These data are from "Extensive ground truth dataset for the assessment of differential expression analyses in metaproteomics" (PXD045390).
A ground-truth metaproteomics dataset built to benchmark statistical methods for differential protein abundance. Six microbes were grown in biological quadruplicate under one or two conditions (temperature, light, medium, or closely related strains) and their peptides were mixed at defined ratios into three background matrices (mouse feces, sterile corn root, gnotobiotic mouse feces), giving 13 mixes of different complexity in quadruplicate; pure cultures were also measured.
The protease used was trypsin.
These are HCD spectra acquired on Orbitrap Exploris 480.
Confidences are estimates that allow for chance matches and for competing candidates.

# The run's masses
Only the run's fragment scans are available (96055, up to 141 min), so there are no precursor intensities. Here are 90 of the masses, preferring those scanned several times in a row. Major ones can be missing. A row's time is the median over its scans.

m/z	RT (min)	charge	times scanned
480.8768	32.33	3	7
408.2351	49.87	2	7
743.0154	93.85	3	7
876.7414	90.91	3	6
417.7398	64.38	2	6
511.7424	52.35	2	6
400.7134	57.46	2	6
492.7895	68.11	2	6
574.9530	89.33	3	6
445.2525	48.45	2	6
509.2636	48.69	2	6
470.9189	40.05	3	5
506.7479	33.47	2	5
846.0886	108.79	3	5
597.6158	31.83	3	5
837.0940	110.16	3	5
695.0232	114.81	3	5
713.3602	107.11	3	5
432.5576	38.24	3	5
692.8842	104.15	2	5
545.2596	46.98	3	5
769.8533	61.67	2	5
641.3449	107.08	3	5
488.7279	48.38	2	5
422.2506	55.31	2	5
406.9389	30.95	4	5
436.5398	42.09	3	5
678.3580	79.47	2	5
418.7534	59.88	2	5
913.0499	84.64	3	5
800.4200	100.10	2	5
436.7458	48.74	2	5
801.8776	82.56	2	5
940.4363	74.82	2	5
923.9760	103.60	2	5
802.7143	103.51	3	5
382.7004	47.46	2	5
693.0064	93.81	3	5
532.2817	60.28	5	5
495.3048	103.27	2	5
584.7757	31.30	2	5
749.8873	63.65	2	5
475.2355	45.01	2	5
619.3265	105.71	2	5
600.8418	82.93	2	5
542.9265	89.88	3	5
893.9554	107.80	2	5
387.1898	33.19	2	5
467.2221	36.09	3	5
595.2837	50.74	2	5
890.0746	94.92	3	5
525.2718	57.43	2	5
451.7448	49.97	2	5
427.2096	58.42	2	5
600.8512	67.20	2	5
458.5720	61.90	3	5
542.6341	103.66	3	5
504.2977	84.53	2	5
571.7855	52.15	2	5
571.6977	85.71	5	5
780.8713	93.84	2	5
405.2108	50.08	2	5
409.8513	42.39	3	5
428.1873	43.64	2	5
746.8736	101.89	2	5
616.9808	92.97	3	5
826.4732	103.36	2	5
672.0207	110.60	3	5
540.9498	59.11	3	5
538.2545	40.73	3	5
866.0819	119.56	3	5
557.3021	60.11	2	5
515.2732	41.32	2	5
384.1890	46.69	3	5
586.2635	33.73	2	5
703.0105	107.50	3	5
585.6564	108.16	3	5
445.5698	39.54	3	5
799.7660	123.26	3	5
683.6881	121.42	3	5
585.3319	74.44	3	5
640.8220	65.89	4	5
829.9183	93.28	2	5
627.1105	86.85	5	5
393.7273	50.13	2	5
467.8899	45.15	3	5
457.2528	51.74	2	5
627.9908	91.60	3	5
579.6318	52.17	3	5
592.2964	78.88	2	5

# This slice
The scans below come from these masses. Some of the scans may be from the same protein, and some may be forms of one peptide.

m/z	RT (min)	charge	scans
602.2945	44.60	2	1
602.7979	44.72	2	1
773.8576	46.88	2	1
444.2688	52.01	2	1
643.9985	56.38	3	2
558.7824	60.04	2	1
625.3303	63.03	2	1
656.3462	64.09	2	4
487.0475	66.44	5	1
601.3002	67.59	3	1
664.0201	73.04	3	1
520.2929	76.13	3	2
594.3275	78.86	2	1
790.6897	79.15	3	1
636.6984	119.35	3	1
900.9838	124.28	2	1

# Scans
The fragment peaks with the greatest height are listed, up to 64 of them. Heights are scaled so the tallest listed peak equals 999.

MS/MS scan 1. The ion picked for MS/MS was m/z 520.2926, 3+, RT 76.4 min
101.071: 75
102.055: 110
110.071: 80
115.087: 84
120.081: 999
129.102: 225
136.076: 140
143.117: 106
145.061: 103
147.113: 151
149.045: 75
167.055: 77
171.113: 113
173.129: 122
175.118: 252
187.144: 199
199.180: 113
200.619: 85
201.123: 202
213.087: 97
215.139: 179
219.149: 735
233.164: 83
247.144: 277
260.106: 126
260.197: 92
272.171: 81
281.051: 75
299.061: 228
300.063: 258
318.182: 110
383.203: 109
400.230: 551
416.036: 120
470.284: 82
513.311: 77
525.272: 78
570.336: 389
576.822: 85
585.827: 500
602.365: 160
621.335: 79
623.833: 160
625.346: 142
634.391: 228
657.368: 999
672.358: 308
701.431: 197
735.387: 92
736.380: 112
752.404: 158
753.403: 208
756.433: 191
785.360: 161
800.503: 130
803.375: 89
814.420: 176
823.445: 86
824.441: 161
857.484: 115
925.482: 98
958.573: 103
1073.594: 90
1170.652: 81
Assigned peaks:
120.081  immonium F
219.149  a2
585.827  y11 2+
247.144  b2
175.118  y1
701.431  y6
602.365  y5
800.503  y7
318.182  b3
958.573  y9
1073.594  y10
576.822  y11-H2O 2+
1170.652  y11
513.311  y4-H2O
Putative peptide: FVAAPDGTVVADLKR
Posterior probability: 99%
Lower-ranked matches: none

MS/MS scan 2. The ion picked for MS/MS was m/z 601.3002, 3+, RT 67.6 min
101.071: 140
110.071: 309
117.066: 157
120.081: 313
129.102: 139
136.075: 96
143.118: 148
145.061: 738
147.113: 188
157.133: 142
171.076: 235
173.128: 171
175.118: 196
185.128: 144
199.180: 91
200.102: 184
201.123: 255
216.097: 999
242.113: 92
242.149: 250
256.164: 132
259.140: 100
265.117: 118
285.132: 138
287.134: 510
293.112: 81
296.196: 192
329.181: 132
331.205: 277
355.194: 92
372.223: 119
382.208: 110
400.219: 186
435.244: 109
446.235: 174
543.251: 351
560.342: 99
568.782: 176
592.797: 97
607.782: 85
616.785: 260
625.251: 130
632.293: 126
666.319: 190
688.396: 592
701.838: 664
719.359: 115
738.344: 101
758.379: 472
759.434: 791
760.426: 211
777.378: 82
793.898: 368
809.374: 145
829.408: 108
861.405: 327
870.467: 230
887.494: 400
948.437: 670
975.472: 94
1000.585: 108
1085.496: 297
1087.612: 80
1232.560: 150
Assigned peaks:
216.097  b3
145.061  b2
948.437  y10
701.838  y14 2+
287.134  b4
758.379  y15 2+
793.898  y16 2+
543.251  y11 2+
861.405  y9
120.081  immonium F
110.071  immonium H
1085.496  y11
331.205  y3
616.785  y12 2+
175.118  y1
666.319  y13 2+
400.219  b5
200.102  internal GAA
446.235  y4
117.066  a2
1232.560  y12
185.128  internal AL
157.133  internal AL-CO
285.132  internal FH
256.164  internal AAL
632.293  y6
372.223  a5
382.208  b5-H2O
829.408  y17 2+
259.140  a4
607.782  y12-H2O 2+
Putative peptide: SGAALAVFHSTGAADDGVR
Posterior probability: 99%
Lower-ranked matches: none
Probable co-eluting peptide: LSIQAGATALQK/2 at m/z 600.85, with y1 147.113, b2 201.123, y5 560.342, y7 688.396, y8 759.434, y9 887.494, y11 1087.612

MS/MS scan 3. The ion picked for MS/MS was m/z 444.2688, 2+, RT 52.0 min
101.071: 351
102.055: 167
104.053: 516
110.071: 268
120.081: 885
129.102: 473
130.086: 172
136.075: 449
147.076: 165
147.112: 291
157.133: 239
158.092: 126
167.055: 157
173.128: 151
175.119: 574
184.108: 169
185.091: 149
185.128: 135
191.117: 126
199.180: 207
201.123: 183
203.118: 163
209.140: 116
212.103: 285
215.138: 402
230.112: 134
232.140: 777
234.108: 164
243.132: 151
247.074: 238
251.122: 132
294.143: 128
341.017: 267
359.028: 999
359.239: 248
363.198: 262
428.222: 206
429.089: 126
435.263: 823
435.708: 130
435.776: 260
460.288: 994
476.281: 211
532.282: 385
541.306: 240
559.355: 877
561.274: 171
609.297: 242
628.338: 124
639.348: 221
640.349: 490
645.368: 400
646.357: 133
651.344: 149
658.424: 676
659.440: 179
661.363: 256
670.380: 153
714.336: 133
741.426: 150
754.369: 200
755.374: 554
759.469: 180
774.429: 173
Assigned peaks:
460.288  y4
559.355  y5
435.263  parent-H2O 2+
658.424  y6
175.119  y1
101.071  a1
212.103  b2-H2O
359.239  y3
759.469  y7
230.112  b2
158.092  y1-NH3
Putative peptide: QTVVTLAR
Posterior probability: 50%
Lower-ranked matches: QTVVTIAR 50%
I/L variants: identical fragment masses.
Probable co-eluting peptide: MDYISTR/2 at m/z 443.21, with b2 247.074, y3 363.198, y4 476.281, y5 639.348, y6 754.369

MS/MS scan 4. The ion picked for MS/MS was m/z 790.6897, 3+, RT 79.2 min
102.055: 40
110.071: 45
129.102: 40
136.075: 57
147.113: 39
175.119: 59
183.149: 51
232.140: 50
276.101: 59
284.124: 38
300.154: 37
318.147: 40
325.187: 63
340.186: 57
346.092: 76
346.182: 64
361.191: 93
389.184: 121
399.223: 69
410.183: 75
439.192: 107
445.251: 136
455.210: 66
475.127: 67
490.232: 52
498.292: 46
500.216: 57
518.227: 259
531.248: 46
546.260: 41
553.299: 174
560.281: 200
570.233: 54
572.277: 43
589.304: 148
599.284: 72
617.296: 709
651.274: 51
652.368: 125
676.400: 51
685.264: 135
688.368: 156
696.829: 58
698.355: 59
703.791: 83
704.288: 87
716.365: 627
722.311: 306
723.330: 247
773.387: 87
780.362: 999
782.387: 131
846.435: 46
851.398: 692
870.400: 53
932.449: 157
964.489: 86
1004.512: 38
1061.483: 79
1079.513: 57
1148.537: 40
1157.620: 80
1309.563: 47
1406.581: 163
Assigned peaks:
780.362  y7
851.398  y8
722.311  b7
518.227  b5-H2O
723.330  y6
560.281  y5
1406.581  b13
932.449  b9
445.251  y4
685.264  internal PLEDDD
439.192  b4
704.288  b7-H2O
964.489  y9
703.791  b13 2+
1061.483  b10
410.183  b8 2+
475.127  internal EDDD
455.210  internal PLED
346.182  y3
175.119  y1
340.186  internal PLE
1079.513  y10
136.075  immonium Y
651.274  b6
232.140  y2
1309.563  y12
531.248  b10 2+
110.071  immonium H
102.055  immonium E
284.124  internal PDA
300.154  internal DLA
Putative peptide: TAHEPDAPLEDDDLAGYDVNGR
Posterior probability: 99%
Lower-ranked matches: none

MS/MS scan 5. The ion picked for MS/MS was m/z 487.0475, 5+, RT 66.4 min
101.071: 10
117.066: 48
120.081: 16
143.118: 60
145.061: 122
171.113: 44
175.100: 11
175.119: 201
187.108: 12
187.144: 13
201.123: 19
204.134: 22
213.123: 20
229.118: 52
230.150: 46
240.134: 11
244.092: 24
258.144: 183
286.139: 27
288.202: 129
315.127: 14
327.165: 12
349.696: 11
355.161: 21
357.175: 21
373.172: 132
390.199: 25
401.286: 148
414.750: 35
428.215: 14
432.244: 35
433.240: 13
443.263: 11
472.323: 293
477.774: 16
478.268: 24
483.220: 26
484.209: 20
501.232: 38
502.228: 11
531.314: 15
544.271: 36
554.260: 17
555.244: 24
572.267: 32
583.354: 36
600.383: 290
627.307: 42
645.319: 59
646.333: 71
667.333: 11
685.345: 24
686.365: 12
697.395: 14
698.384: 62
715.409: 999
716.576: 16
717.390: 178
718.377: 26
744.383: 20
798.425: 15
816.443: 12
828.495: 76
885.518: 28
Assigned peaks: nothing assigned
Putative peptide: unidentified
Seems to contain ions of: SGIDQALIR/2 at m/z 486.78, with b2 145.061, y1 175.119, b3 258.144, y2 288.202, b4 373.172, y3 401.286, y4 472.323, b5 501.232, b6 572.267, y5 600.383, y6 715.409, y7 828.495, y8 885.518

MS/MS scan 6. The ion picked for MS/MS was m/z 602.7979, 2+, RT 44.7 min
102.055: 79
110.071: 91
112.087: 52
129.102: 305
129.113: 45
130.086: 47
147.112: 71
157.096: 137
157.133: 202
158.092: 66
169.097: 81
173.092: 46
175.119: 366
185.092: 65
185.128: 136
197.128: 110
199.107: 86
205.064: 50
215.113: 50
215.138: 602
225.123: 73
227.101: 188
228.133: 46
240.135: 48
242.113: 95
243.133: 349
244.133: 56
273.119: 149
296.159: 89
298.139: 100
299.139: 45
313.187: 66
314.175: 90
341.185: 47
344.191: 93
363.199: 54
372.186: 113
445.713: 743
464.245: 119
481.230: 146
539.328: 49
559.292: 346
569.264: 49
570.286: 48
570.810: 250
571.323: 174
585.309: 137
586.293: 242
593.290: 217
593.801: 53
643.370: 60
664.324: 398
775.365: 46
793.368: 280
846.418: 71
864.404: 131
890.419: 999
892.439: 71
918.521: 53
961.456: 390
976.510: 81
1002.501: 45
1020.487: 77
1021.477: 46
Assigned peaks:
890.419  y8
445.713  y8 2+
215.138  a2
664.324  y6
961.456  y9
175.119  y1
243.133  b2
793.368  y7
593.290  y5
157.133  internal IA-CO
227.101  internal PE
481.230  y9 2+
185.128  internal IA
464.245  y4
298.139  internal APE
296.159  b3-H2O
199.107  internal PE-CO
169.097  internal AP
102.055  a1
225.123  b2-H2O
158.092  y1-NH3
363.199  y3
112.087  immonium R-NH3
129.113  immonium R
Putative peptide: EIAPEAETSTR via the M+1 peak
Posterior probability: 99%
Lower-ranked matches: none

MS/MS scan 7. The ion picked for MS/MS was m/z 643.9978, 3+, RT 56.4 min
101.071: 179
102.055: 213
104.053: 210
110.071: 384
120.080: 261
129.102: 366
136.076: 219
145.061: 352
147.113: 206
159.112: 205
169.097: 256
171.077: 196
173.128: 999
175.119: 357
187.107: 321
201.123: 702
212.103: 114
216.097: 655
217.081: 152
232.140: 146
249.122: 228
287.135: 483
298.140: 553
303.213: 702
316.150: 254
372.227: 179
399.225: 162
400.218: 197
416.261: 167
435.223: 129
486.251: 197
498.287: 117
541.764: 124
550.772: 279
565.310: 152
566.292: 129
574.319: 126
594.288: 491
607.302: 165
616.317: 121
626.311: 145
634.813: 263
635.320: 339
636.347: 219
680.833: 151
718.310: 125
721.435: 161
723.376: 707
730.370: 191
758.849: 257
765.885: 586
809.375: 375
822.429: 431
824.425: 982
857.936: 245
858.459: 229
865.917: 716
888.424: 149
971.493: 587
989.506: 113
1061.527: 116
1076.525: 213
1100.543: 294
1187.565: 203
Against scan 2, the neutral mass is about 128.09 Da heavier. Recurring here: scan 2's b2, b3, b4 and b5. Shifted by that mass, divided by the ion's charge: scan 2's y1 to 303.213 (y2 here), y9 to 989.506 (y10 here), y10 to 1076.525 (y11 here), y11 2+ to 607.302 (y12 2+ here), y12 2+ to 680.833 (y13 2+ here).
Assigned peaks:
303.213  y2
216.097  b3
971.493  y10-H2O
765.885  y15 2+
287.135  b4
822.429  y16 2+
110.071  immonium H
129.102  y1-H2O
145.061  b2
120.080  immonium F
857.936  y17 2+
1076.525  y11
147.113  y1
486.251  y10-H2O 2+
400.218  b5
730.370  y14 2+
607.302  y12 2+
680.833  y13 2+
989.506  y10
Putative peptide: SGAALAVFHSTGAADDGVRK
Posterior probability: 99%
Lower-ranked matches: none
Probable co-eluting peptide: VSEFTSAFDKR/2 at m/z 643.82, with y1 175.119, b2 187.107, b3 316.150, y4 565.310, y5 636.347, y6 723.376, y7 824.425, y10 1187.565

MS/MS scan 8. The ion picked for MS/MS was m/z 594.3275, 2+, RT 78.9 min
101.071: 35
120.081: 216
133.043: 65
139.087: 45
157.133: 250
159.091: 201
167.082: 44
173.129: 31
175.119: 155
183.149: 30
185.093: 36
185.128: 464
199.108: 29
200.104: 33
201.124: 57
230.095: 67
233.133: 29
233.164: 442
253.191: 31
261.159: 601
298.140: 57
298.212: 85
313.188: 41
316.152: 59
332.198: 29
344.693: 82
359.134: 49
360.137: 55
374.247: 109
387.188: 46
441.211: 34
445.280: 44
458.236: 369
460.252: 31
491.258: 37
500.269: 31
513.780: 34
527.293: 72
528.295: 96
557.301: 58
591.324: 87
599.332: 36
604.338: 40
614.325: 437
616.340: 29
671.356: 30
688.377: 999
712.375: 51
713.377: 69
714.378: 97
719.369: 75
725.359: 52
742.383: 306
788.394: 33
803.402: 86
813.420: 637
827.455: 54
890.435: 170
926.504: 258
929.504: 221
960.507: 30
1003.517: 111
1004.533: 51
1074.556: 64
Assigned peaks:
688.377  y6
185.128  b2
157.133  a2
120.081  immonium F
890.435  y8
175.119  y1
1003.517  y9
591.324  y5
803.402  y7
298.212  b3
344.693  y6 2+
1074.556  y10
316.152  internal LSD
298.140  internal LSD-H2O
387.188  internal ALSD
500.269  b5
671.356  y6-NH3
Putative peptide: IALSDPPATFR
Posterior probability: 99%
Lower-ranked matches: none
Probable co-eluting peptide: FLIAQGVPADR/2 at m/z 593.83, with b2 261.159, b4 445.280, y4 458.236, y5 557.301, y6 614.325, y7 742.383, y8 813.420, y9 926.504

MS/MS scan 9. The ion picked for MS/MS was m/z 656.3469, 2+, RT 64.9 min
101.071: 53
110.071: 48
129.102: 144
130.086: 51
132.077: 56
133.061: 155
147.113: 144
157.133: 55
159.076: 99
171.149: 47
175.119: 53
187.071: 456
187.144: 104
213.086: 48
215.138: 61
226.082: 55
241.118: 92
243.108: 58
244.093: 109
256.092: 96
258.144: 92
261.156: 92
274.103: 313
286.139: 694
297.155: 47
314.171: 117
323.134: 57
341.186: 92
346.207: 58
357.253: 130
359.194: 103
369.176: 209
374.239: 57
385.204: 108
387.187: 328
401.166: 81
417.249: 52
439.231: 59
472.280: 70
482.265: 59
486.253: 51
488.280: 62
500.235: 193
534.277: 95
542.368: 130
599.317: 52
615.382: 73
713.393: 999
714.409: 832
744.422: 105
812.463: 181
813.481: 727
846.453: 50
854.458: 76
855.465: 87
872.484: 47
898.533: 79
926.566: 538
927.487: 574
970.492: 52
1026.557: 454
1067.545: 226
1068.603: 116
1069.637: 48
Assigned peaks:
713.393  y7
286.139  b3
927.487  y9
187.071  b2
1026.557  y10
500.235  b5
812.463  y8
129.102  y1-H2O
147.113  y1
314.171  internal VVD
385.204  b4
159.076  a2
258.144  a3
488.280  y5
439.231  internal PQAAA
346.207  y3
101.071  immonium Q
599.317  y6-NH3
417.249  y4
130.086  y1-NH3
297.155  internal PQA
Putative peptide: DAVVDVPQAAAQK
Posterior probability: 99%
Lower-ranked matches: none

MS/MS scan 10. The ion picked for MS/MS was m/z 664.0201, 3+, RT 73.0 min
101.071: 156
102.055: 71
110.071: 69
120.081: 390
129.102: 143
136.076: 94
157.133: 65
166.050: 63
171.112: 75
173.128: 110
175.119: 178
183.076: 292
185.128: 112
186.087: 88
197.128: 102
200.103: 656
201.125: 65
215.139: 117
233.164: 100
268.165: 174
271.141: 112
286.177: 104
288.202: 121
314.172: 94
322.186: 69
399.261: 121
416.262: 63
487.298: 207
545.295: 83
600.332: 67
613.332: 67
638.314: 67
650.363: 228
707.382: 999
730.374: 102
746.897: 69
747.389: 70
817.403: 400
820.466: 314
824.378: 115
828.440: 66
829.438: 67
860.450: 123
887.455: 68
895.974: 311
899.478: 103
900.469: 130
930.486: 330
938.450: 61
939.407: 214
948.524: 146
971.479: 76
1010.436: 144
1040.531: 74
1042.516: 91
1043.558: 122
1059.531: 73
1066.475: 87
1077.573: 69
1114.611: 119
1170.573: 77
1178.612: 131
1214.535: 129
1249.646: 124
Assigned peaks:
707.382  y6
200.103  b2
820.466  y7
895.974  y16 2+
183.076  b2-NH3
650.363  y5
487.298  y4
175.119  y1
101.071  immonium Q
948.524  y8
1178.612  y10
1249.646  y11
860.450  y15 2+
288.202  y2
271.141  b3
136.076  immonium Y
1042.516  b10
186.087  internal AN
1170.573  b11
171.112  internal LG
102.055  immonium E
746.897  y13 2+
1077.573  y9
887.455  y16-NH3 2+
416.262  y3
Putative peptide: AQANLDKATEQLGYAQLR
Posterior probability: 99%
Lower-ranked matches: none
Probable co-eluting peptide: LTALLSANPETAK/2 at m/z 664.88, with b2 215.139, b3 286.177, b4 399.261, y5 545.295, y7 730.374, y8 817.403, y9 930.486, y11 1114.611

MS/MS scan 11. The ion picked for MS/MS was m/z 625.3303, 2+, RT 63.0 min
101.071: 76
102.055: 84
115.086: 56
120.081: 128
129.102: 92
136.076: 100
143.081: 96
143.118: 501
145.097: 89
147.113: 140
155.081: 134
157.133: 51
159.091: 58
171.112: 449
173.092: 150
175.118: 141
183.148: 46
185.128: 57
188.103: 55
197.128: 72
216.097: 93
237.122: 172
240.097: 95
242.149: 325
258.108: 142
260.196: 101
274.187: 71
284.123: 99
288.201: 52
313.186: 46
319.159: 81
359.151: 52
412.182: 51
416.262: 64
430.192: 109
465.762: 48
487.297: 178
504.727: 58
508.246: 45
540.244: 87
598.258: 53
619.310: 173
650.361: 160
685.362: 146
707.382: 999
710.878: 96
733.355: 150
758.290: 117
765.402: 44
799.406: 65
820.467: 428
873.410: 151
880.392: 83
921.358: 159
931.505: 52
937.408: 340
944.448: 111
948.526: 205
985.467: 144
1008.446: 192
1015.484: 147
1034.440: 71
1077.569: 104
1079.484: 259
Relative to scan 10, the neutral mass is about 740.39 Da lighter. The peaks in common include that scan's y2, y3, y4, y5, y6, y7, y8 and y9.
Assigned peaks:
707.382  y6
820.467  y7
948.526  y8
487.297  y4
650.361  y5
173.092  b2
175.118  y1
155.081  b2-H2O
944.448  b9-H2O
430.192  b4
1077.569  y9
136.076  immonium Y
284.123  b3-H2O
145.097  a2
102.055  immonium E
101.071  immonium Q
416.262  y3
288.201  y2
931.505  y8-NH3
412.182  b4-H2O
Putative peptide: ATEQLGYAQLR
Posterior probability: 99%
Lower-ranked matches: none
Probable co-eluting peptide: AVAAGM[Oxidation]NPM[Oxidation]DLK/2 at m/z 625.30, with y1 147.113, b2 171.112, b3 242.149, y2 260.196, b4 313.186, y5 619.310, y6 733.355, y7 880.392, y8 937.408, y9 1008.446, y10 1079.484

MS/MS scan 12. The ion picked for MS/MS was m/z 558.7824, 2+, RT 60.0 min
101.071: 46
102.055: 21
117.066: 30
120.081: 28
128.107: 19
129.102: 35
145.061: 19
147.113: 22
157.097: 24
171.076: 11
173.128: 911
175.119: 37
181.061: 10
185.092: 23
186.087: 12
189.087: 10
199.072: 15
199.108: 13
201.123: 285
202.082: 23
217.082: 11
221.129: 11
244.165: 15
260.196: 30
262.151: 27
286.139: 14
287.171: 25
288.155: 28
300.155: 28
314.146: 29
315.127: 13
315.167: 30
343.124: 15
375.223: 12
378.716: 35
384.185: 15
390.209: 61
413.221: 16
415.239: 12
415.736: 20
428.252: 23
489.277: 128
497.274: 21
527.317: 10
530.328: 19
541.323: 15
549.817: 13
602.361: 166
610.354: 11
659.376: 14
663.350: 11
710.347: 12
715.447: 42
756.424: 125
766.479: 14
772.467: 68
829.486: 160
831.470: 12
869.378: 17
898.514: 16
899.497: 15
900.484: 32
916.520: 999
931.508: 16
Assigned peaks:
756.424  y6
175.119  y1
378.716  y6 2+
900.484  y8
102.055  a1
530.328  y4
199.072  b2-H2O
343.124  b4-H2O
659.376  y5
217.082  b2
189.087  a2
Putative peptide: ESGSPEELIR
Posterior probability: 90%
Lower-ranked matches: none
Probable co-eluting peptide: TVSGGLLVQSR/2 at m/z 558.82, with b2 201.123, y2 262.151, b3 288.155, y3 390.209, y4 489.277, y5 602.361, y6 715.447, y7 772.467, y8 829.486, y9 916.520

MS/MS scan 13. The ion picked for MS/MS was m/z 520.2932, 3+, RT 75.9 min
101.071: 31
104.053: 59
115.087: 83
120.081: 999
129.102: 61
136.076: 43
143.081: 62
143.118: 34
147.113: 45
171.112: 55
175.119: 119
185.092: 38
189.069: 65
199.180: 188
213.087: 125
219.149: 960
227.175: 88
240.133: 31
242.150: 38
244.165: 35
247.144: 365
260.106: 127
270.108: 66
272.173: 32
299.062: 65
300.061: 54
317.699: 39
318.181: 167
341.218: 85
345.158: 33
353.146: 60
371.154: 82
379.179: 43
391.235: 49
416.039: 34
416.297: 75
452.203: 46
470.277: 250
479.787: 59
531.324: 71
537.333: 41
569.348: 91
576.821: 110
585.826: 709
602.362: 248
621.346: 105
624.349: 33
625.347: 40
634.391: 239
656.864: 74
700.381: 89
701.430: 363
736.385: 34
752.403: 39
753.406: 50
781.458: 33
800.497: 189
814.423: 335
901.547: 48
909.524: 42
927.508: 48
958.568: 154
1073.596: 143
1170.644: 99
The same precursor as scan 1 and at about the same time. Recurring here: that scan's y1, y5, y6, y7, y9, y10, y11 and y11 2+.
Assigned peaks:
120.081  immonium F
219.149  a2
585.826  y11 2+
247.144  b2
701.430  y6
602.362  y5
800.497  y7
318.181  b3
958.568  y9
1073.596  y10
213.087  internal PD
175.119  y1
576.821  y11-H2O 2+
621.346  y12 2+
1170.644  y11
115.087  internal AA-CO
371.154  internal PDGT
416.297  y3
656.864  y13 2+
531.324  y4
270.108  internal PDG
143.081  internal AA
479.787  y9 2+
171.112  internal VA
901.547  y8
185.092  internal PD-CO
242.150  internal VAA
143.118  internal VA-CO
240.133  internal AAP
Putative peptide: FVAAPDGTVVADLKR
Posterior probability: 99%
Lower-ranked matches: none
Probable co-eluting peptide: MGAFPPPVPK/2 at m/z 520.78, with y1 147.113, b2 189.069, y2 244.165, b3 260.106, y6 634.391, y7 781.458, y9 909.524

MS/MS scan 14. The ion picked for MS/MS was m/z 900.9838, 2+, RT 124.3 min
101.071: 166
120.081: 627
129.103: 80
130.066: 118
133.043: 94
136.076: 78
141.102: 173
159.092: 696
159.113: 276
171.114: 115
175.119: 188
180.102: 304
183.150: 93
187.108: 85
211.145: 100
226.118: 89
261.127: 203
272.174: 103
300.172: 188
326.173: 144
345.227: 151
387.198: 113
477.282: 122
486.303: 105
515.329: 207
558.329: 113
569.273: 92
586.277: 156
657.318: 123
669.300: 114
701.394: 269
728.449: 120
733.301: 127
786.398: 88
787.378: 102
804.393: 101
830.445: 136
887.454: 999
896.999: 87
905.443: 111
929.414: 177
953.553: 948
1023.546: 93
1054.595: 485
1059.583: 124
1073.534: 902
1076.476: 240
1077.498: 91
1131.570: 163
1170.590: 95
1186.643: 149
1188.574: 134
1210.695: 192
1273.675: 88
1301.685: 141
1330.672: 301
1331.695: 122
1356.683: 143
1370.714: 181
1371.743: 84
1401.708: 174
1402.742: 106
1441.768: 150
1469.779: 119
Assigned peaks:
120.081  immonium F
175.119  y1
1186.643  y10
171.114  b2
486.303  y4
Putative peptide: IGAPFEVMLQ[Deamidated]LDPTIR
Posterior probability: 20%
Lower-ranked matches: IGTDLGLTNDWAANVIK 15%

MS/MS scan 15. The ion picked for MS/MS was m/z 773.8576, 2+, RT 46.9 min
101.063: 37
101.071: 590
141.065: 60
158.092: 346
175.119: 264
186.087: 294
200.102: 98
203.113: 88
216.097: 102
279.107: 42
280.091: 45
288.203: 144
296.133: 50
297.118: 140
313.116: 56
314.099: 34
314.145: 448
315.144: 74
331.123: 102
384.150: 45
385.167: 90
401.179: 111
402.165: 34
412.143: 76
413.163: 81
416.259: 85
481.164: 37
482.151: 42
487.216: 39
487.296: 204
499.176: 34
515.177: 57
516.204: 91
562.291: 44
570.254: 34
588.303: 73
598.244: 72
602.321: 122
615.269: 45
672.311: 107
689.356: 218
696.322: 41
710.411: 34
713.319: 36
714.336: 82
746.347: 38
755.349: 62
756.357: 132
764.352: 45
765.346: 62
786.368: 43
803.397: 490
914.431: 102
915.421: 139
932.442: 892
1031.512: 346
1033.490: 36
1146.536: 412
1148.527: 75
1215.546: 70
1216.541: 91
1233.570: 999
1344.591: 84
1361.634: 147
Assigned peaks:
1233.570  y11
932.442  y8
101.071  immonium Q
803.397  y7
314.145  b3
1146.536  y10
158.092  a2
1031.512  y9
186.087  b2
175.119  y1
689.356  y6
487.296  y4
1361.634  y12
288.203  y2
297.118  b3-NH3
915.421  y8-NH3
602.321  y5
401.179  b4
672.311  y12-H2O 2+
914.431  y8-H2O
331.123  internal QSD
216.097  internal QS
200.102  internal AQ
516.204  b5
1216.541  y11-NH3
416.259  y3
1344.591  y12-NH3
598.244  b6-NH3
1215.546  y11-H2O
765.346  parent-NH3 2+
313.116  internal QSD-H2O
296.133  b3-H2O
615.269  b6
384.150  b4-NH3
786.368  y7-NH3
499.176  b5-NH3
Putative peptide: NAQSDVENSDAQLR
Posterior probability: 99%
Lower-ranked matches: none

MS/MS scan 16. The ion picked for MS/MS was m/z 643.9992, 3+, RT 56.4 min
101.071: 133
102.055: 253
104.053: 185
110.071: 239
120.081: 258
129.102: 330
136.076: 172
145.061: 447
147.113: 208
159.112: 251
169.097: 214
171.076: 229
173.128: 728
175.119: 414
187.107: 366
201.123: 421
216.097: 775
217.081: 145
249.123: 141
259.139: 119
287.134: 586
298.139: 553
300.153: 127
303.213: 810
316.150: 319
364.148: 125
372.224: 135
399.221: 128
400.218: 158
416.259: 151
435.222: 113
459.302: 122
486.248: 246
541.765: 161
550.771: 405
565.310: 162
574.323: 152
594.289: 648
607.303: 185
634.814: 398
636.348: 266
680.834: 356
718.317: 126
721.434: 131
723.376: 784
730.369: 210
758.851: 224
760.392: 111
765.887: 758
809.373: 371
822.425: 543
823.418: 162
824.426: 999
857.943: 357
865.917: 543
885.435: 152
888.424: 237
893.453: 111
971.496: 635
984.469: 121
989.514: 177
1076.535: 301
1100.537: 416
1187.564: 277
Same precursor as scan 7 and at about the same time. Shared peaks include that scan's y2, y11, y12 2+, y13 2+, y14 2+, y15 2+, y16 2+ and y17 2+.
Assigned peaks:
303.213  y2
216.097  b3
765.887  y15 2+
971.496  y10-H2O
287.134  b4
822.425  y16 2+
145.061  b2
857.943  y17 2+
680.834  y13 2+
129.102  y1-H2O
1076.535  y11
120.081  immonium F
486.248  y10-H2O 2+
110.071  immonium H
730.369  y14 2+
147.113  y1
607.303  y12 2+
400.218  b5
574.323  y5
372.224  a5
459.302  y4
259.139  a4
893.453  y18 2+
760.392  y7
Putative peptide: SGAALAVFHSTGAADDGVRK
Posterior probability: 99%
Lower-ranked matches: none
Probable co-eluting peptide: VSEFTSAFDKR/2 at m/z 643.82, with y1 175.119, b2 187.107, b3 316.150, y4 565.310, y5 636.348, y6 723.376, y7 824.426, y9 1100.537, y10 1187.564

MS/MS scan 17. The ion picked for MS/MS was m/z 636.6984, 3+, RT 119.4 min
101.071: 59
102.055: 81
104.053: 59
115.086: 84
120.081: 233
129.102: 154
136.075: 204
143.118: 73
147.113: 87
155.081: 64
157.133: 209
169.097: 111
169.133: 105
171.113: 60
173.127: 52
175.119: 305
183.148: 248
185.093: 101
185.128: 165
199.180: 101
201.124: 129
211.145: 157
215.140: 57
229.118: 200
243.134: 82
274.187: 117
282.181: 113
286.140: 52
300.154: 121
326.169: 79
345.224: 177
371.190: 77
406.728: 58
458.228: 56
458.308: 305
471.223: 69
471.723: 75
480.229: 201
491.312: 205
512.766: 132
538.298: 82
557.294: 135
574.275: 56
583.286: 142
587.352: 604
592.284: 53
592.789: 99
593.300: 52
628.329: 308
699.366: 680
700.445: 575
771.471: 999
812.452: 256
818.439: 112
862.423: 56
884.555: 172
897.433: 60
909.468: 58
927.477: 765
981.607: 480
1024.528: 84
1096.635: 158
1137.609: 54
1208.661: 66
Assigned peaks:
771.471  y7
927.477  b9
699.366  b7
587.352  y5
981.607  y9
628.329  b6
458.308  y4
175.119  y1
812.452  b8
183.148  internal PL-CO
157.133  internal AI-CO
491.312  y9 2+
229.118  internal ID
345.224  y3
884.555  y8
185.128  internal AI
1096.635  y10
211.145  internal PL
557.294  b5
512.766  b10 2+
201.124  internal ID-CO
300.154  internal AID
274.187  y2
282.181  internal PLA
1024.528  b10
243.134  internal LE
102.055  immonium E
326.169  internal IDP
371.190  internal AAID
143.118  internal VA-CO
1208.661  b12
171.113  internal VA
406.728  b8 2+
909.468  b9-H2O
215.140  internal LE-CO
458.228  b4
1137.609  b11
Putative peptide: KDDVVAAIDPLALELAVR
Posterior probability: 99%
Lower-ranked matches: none

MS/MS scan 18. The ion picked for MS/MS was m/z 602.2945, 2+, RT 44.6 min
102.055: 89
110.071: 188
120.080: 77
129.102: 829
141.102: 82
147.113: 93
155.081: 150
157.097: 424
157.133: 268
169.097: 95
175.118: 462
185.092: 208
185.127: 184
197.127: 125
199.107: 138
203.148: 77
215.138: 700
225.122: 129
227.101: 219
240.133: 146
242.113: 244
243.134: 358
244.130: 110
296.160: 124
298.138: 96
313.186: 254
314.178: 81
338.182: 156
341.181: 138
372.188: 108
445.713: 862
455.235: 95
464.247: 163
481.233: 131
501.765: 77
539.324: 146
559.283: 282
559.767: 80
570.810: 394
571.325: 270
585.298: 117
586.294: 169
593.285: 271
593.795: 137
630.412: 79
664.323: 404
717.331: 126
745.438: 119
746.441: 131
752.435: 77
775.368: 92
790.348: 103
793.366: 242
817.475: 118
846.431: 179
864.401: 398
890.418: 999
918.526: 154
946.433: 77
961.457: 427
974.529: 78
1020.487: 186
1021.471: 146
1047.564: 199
Assigned peaks:
890.418  y8
445.713  y8 2+
215.138  a2
175.118  y1
961.457  y9
664.323  y6
243.134  b2
593.285  y5
793.366  y7
464.247  y4
481.233  y9 2+
225.122  b2-H2O
296.160  b3-H2O
298.138  internal APE
102.055  a1
Putative peptide: EIAPEAETSTR
Posterior probability: 99%
Lower-ranked matches: none

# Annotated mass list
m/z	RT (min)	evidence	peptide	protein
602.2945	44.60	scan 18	EIAPEAETSTR	HlyD family secretion protein (Q1M3B9)
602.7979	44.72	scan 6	EIAPEAETSTR via the M+1 peak	HlyD family secretion protein (Q1M3B9)
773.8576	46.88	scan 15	NAQSDVENSDAQLR	HlyD family secretion protein (Q1M3B9)
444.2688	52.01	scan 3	QTVVTLAR (I or L uncertain)	HlyD family secretion protein (Q1M3B9)
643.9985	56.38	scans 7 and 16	SGAALAVFHSTGAADDGVRK	YlxR domain-containing protein (Q1MN38)
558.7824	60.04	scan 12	ESGSPEELIR	YlxR domain-containing protein (Q1MN38)
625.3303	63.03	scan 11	ATEQLGYAQLR	HlyD family secretion protein (Q1M3B9)
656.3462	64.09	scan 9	DAVVDVPQAAAQK	HlyD family secretion protein (Q1M3B9)
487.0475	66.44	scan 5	unknown	-
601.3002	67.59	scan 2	SGAALAVFHSTGAADDGVR	YlxR domain-containing protein (Q1MN38)
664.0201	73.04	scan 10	AQANLDKATEQLGYAQLR	HlyD family secretion protein (Q1M3B9)
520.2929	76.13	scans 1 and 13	FVAAPDGTVVADLKR	YlxR domain-containing protein (Q1MN38)
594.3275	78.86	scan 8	IALSDPPATFR	HlyD family secretion protein (Q1M3B9)
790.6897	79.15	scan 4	TAHEPDAPLEDDDLAGYDVNGR	YlxR domain-containing protein (Q1MN38)
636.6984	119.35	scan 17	KDDVVAAIDPLALELAVR	HlyD family secretion protein (Q1M3B9)
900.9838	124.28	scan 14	IGAPFEVMLQ[Deamidated]LDPTIR (only a guess)	HlyD family secretion protein (Q1M3B9), if the peptide is right

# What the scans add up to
- Scans 1, 2, 4, 7, 12, 13 and 16: 5 peptides of YlxR domain-containing protein (RL0126, Q1MN38, Rhizobium johnstonii). These scans cover residues 3-24, 31-55 and 132-151 of its 230 residues.
- Scans 3, 6, 8, 9, 10, 11, 15, 17 and 18: 8 peptides of HlyD family secretion protein (pRL120697, Q1M3B9, Rhizobium johnstonii). These scans cover residues 82-113, 153-170, 192-199, 204-216, 241-251 and 257-267 of its 361 residues. Scan 14 may belong here too.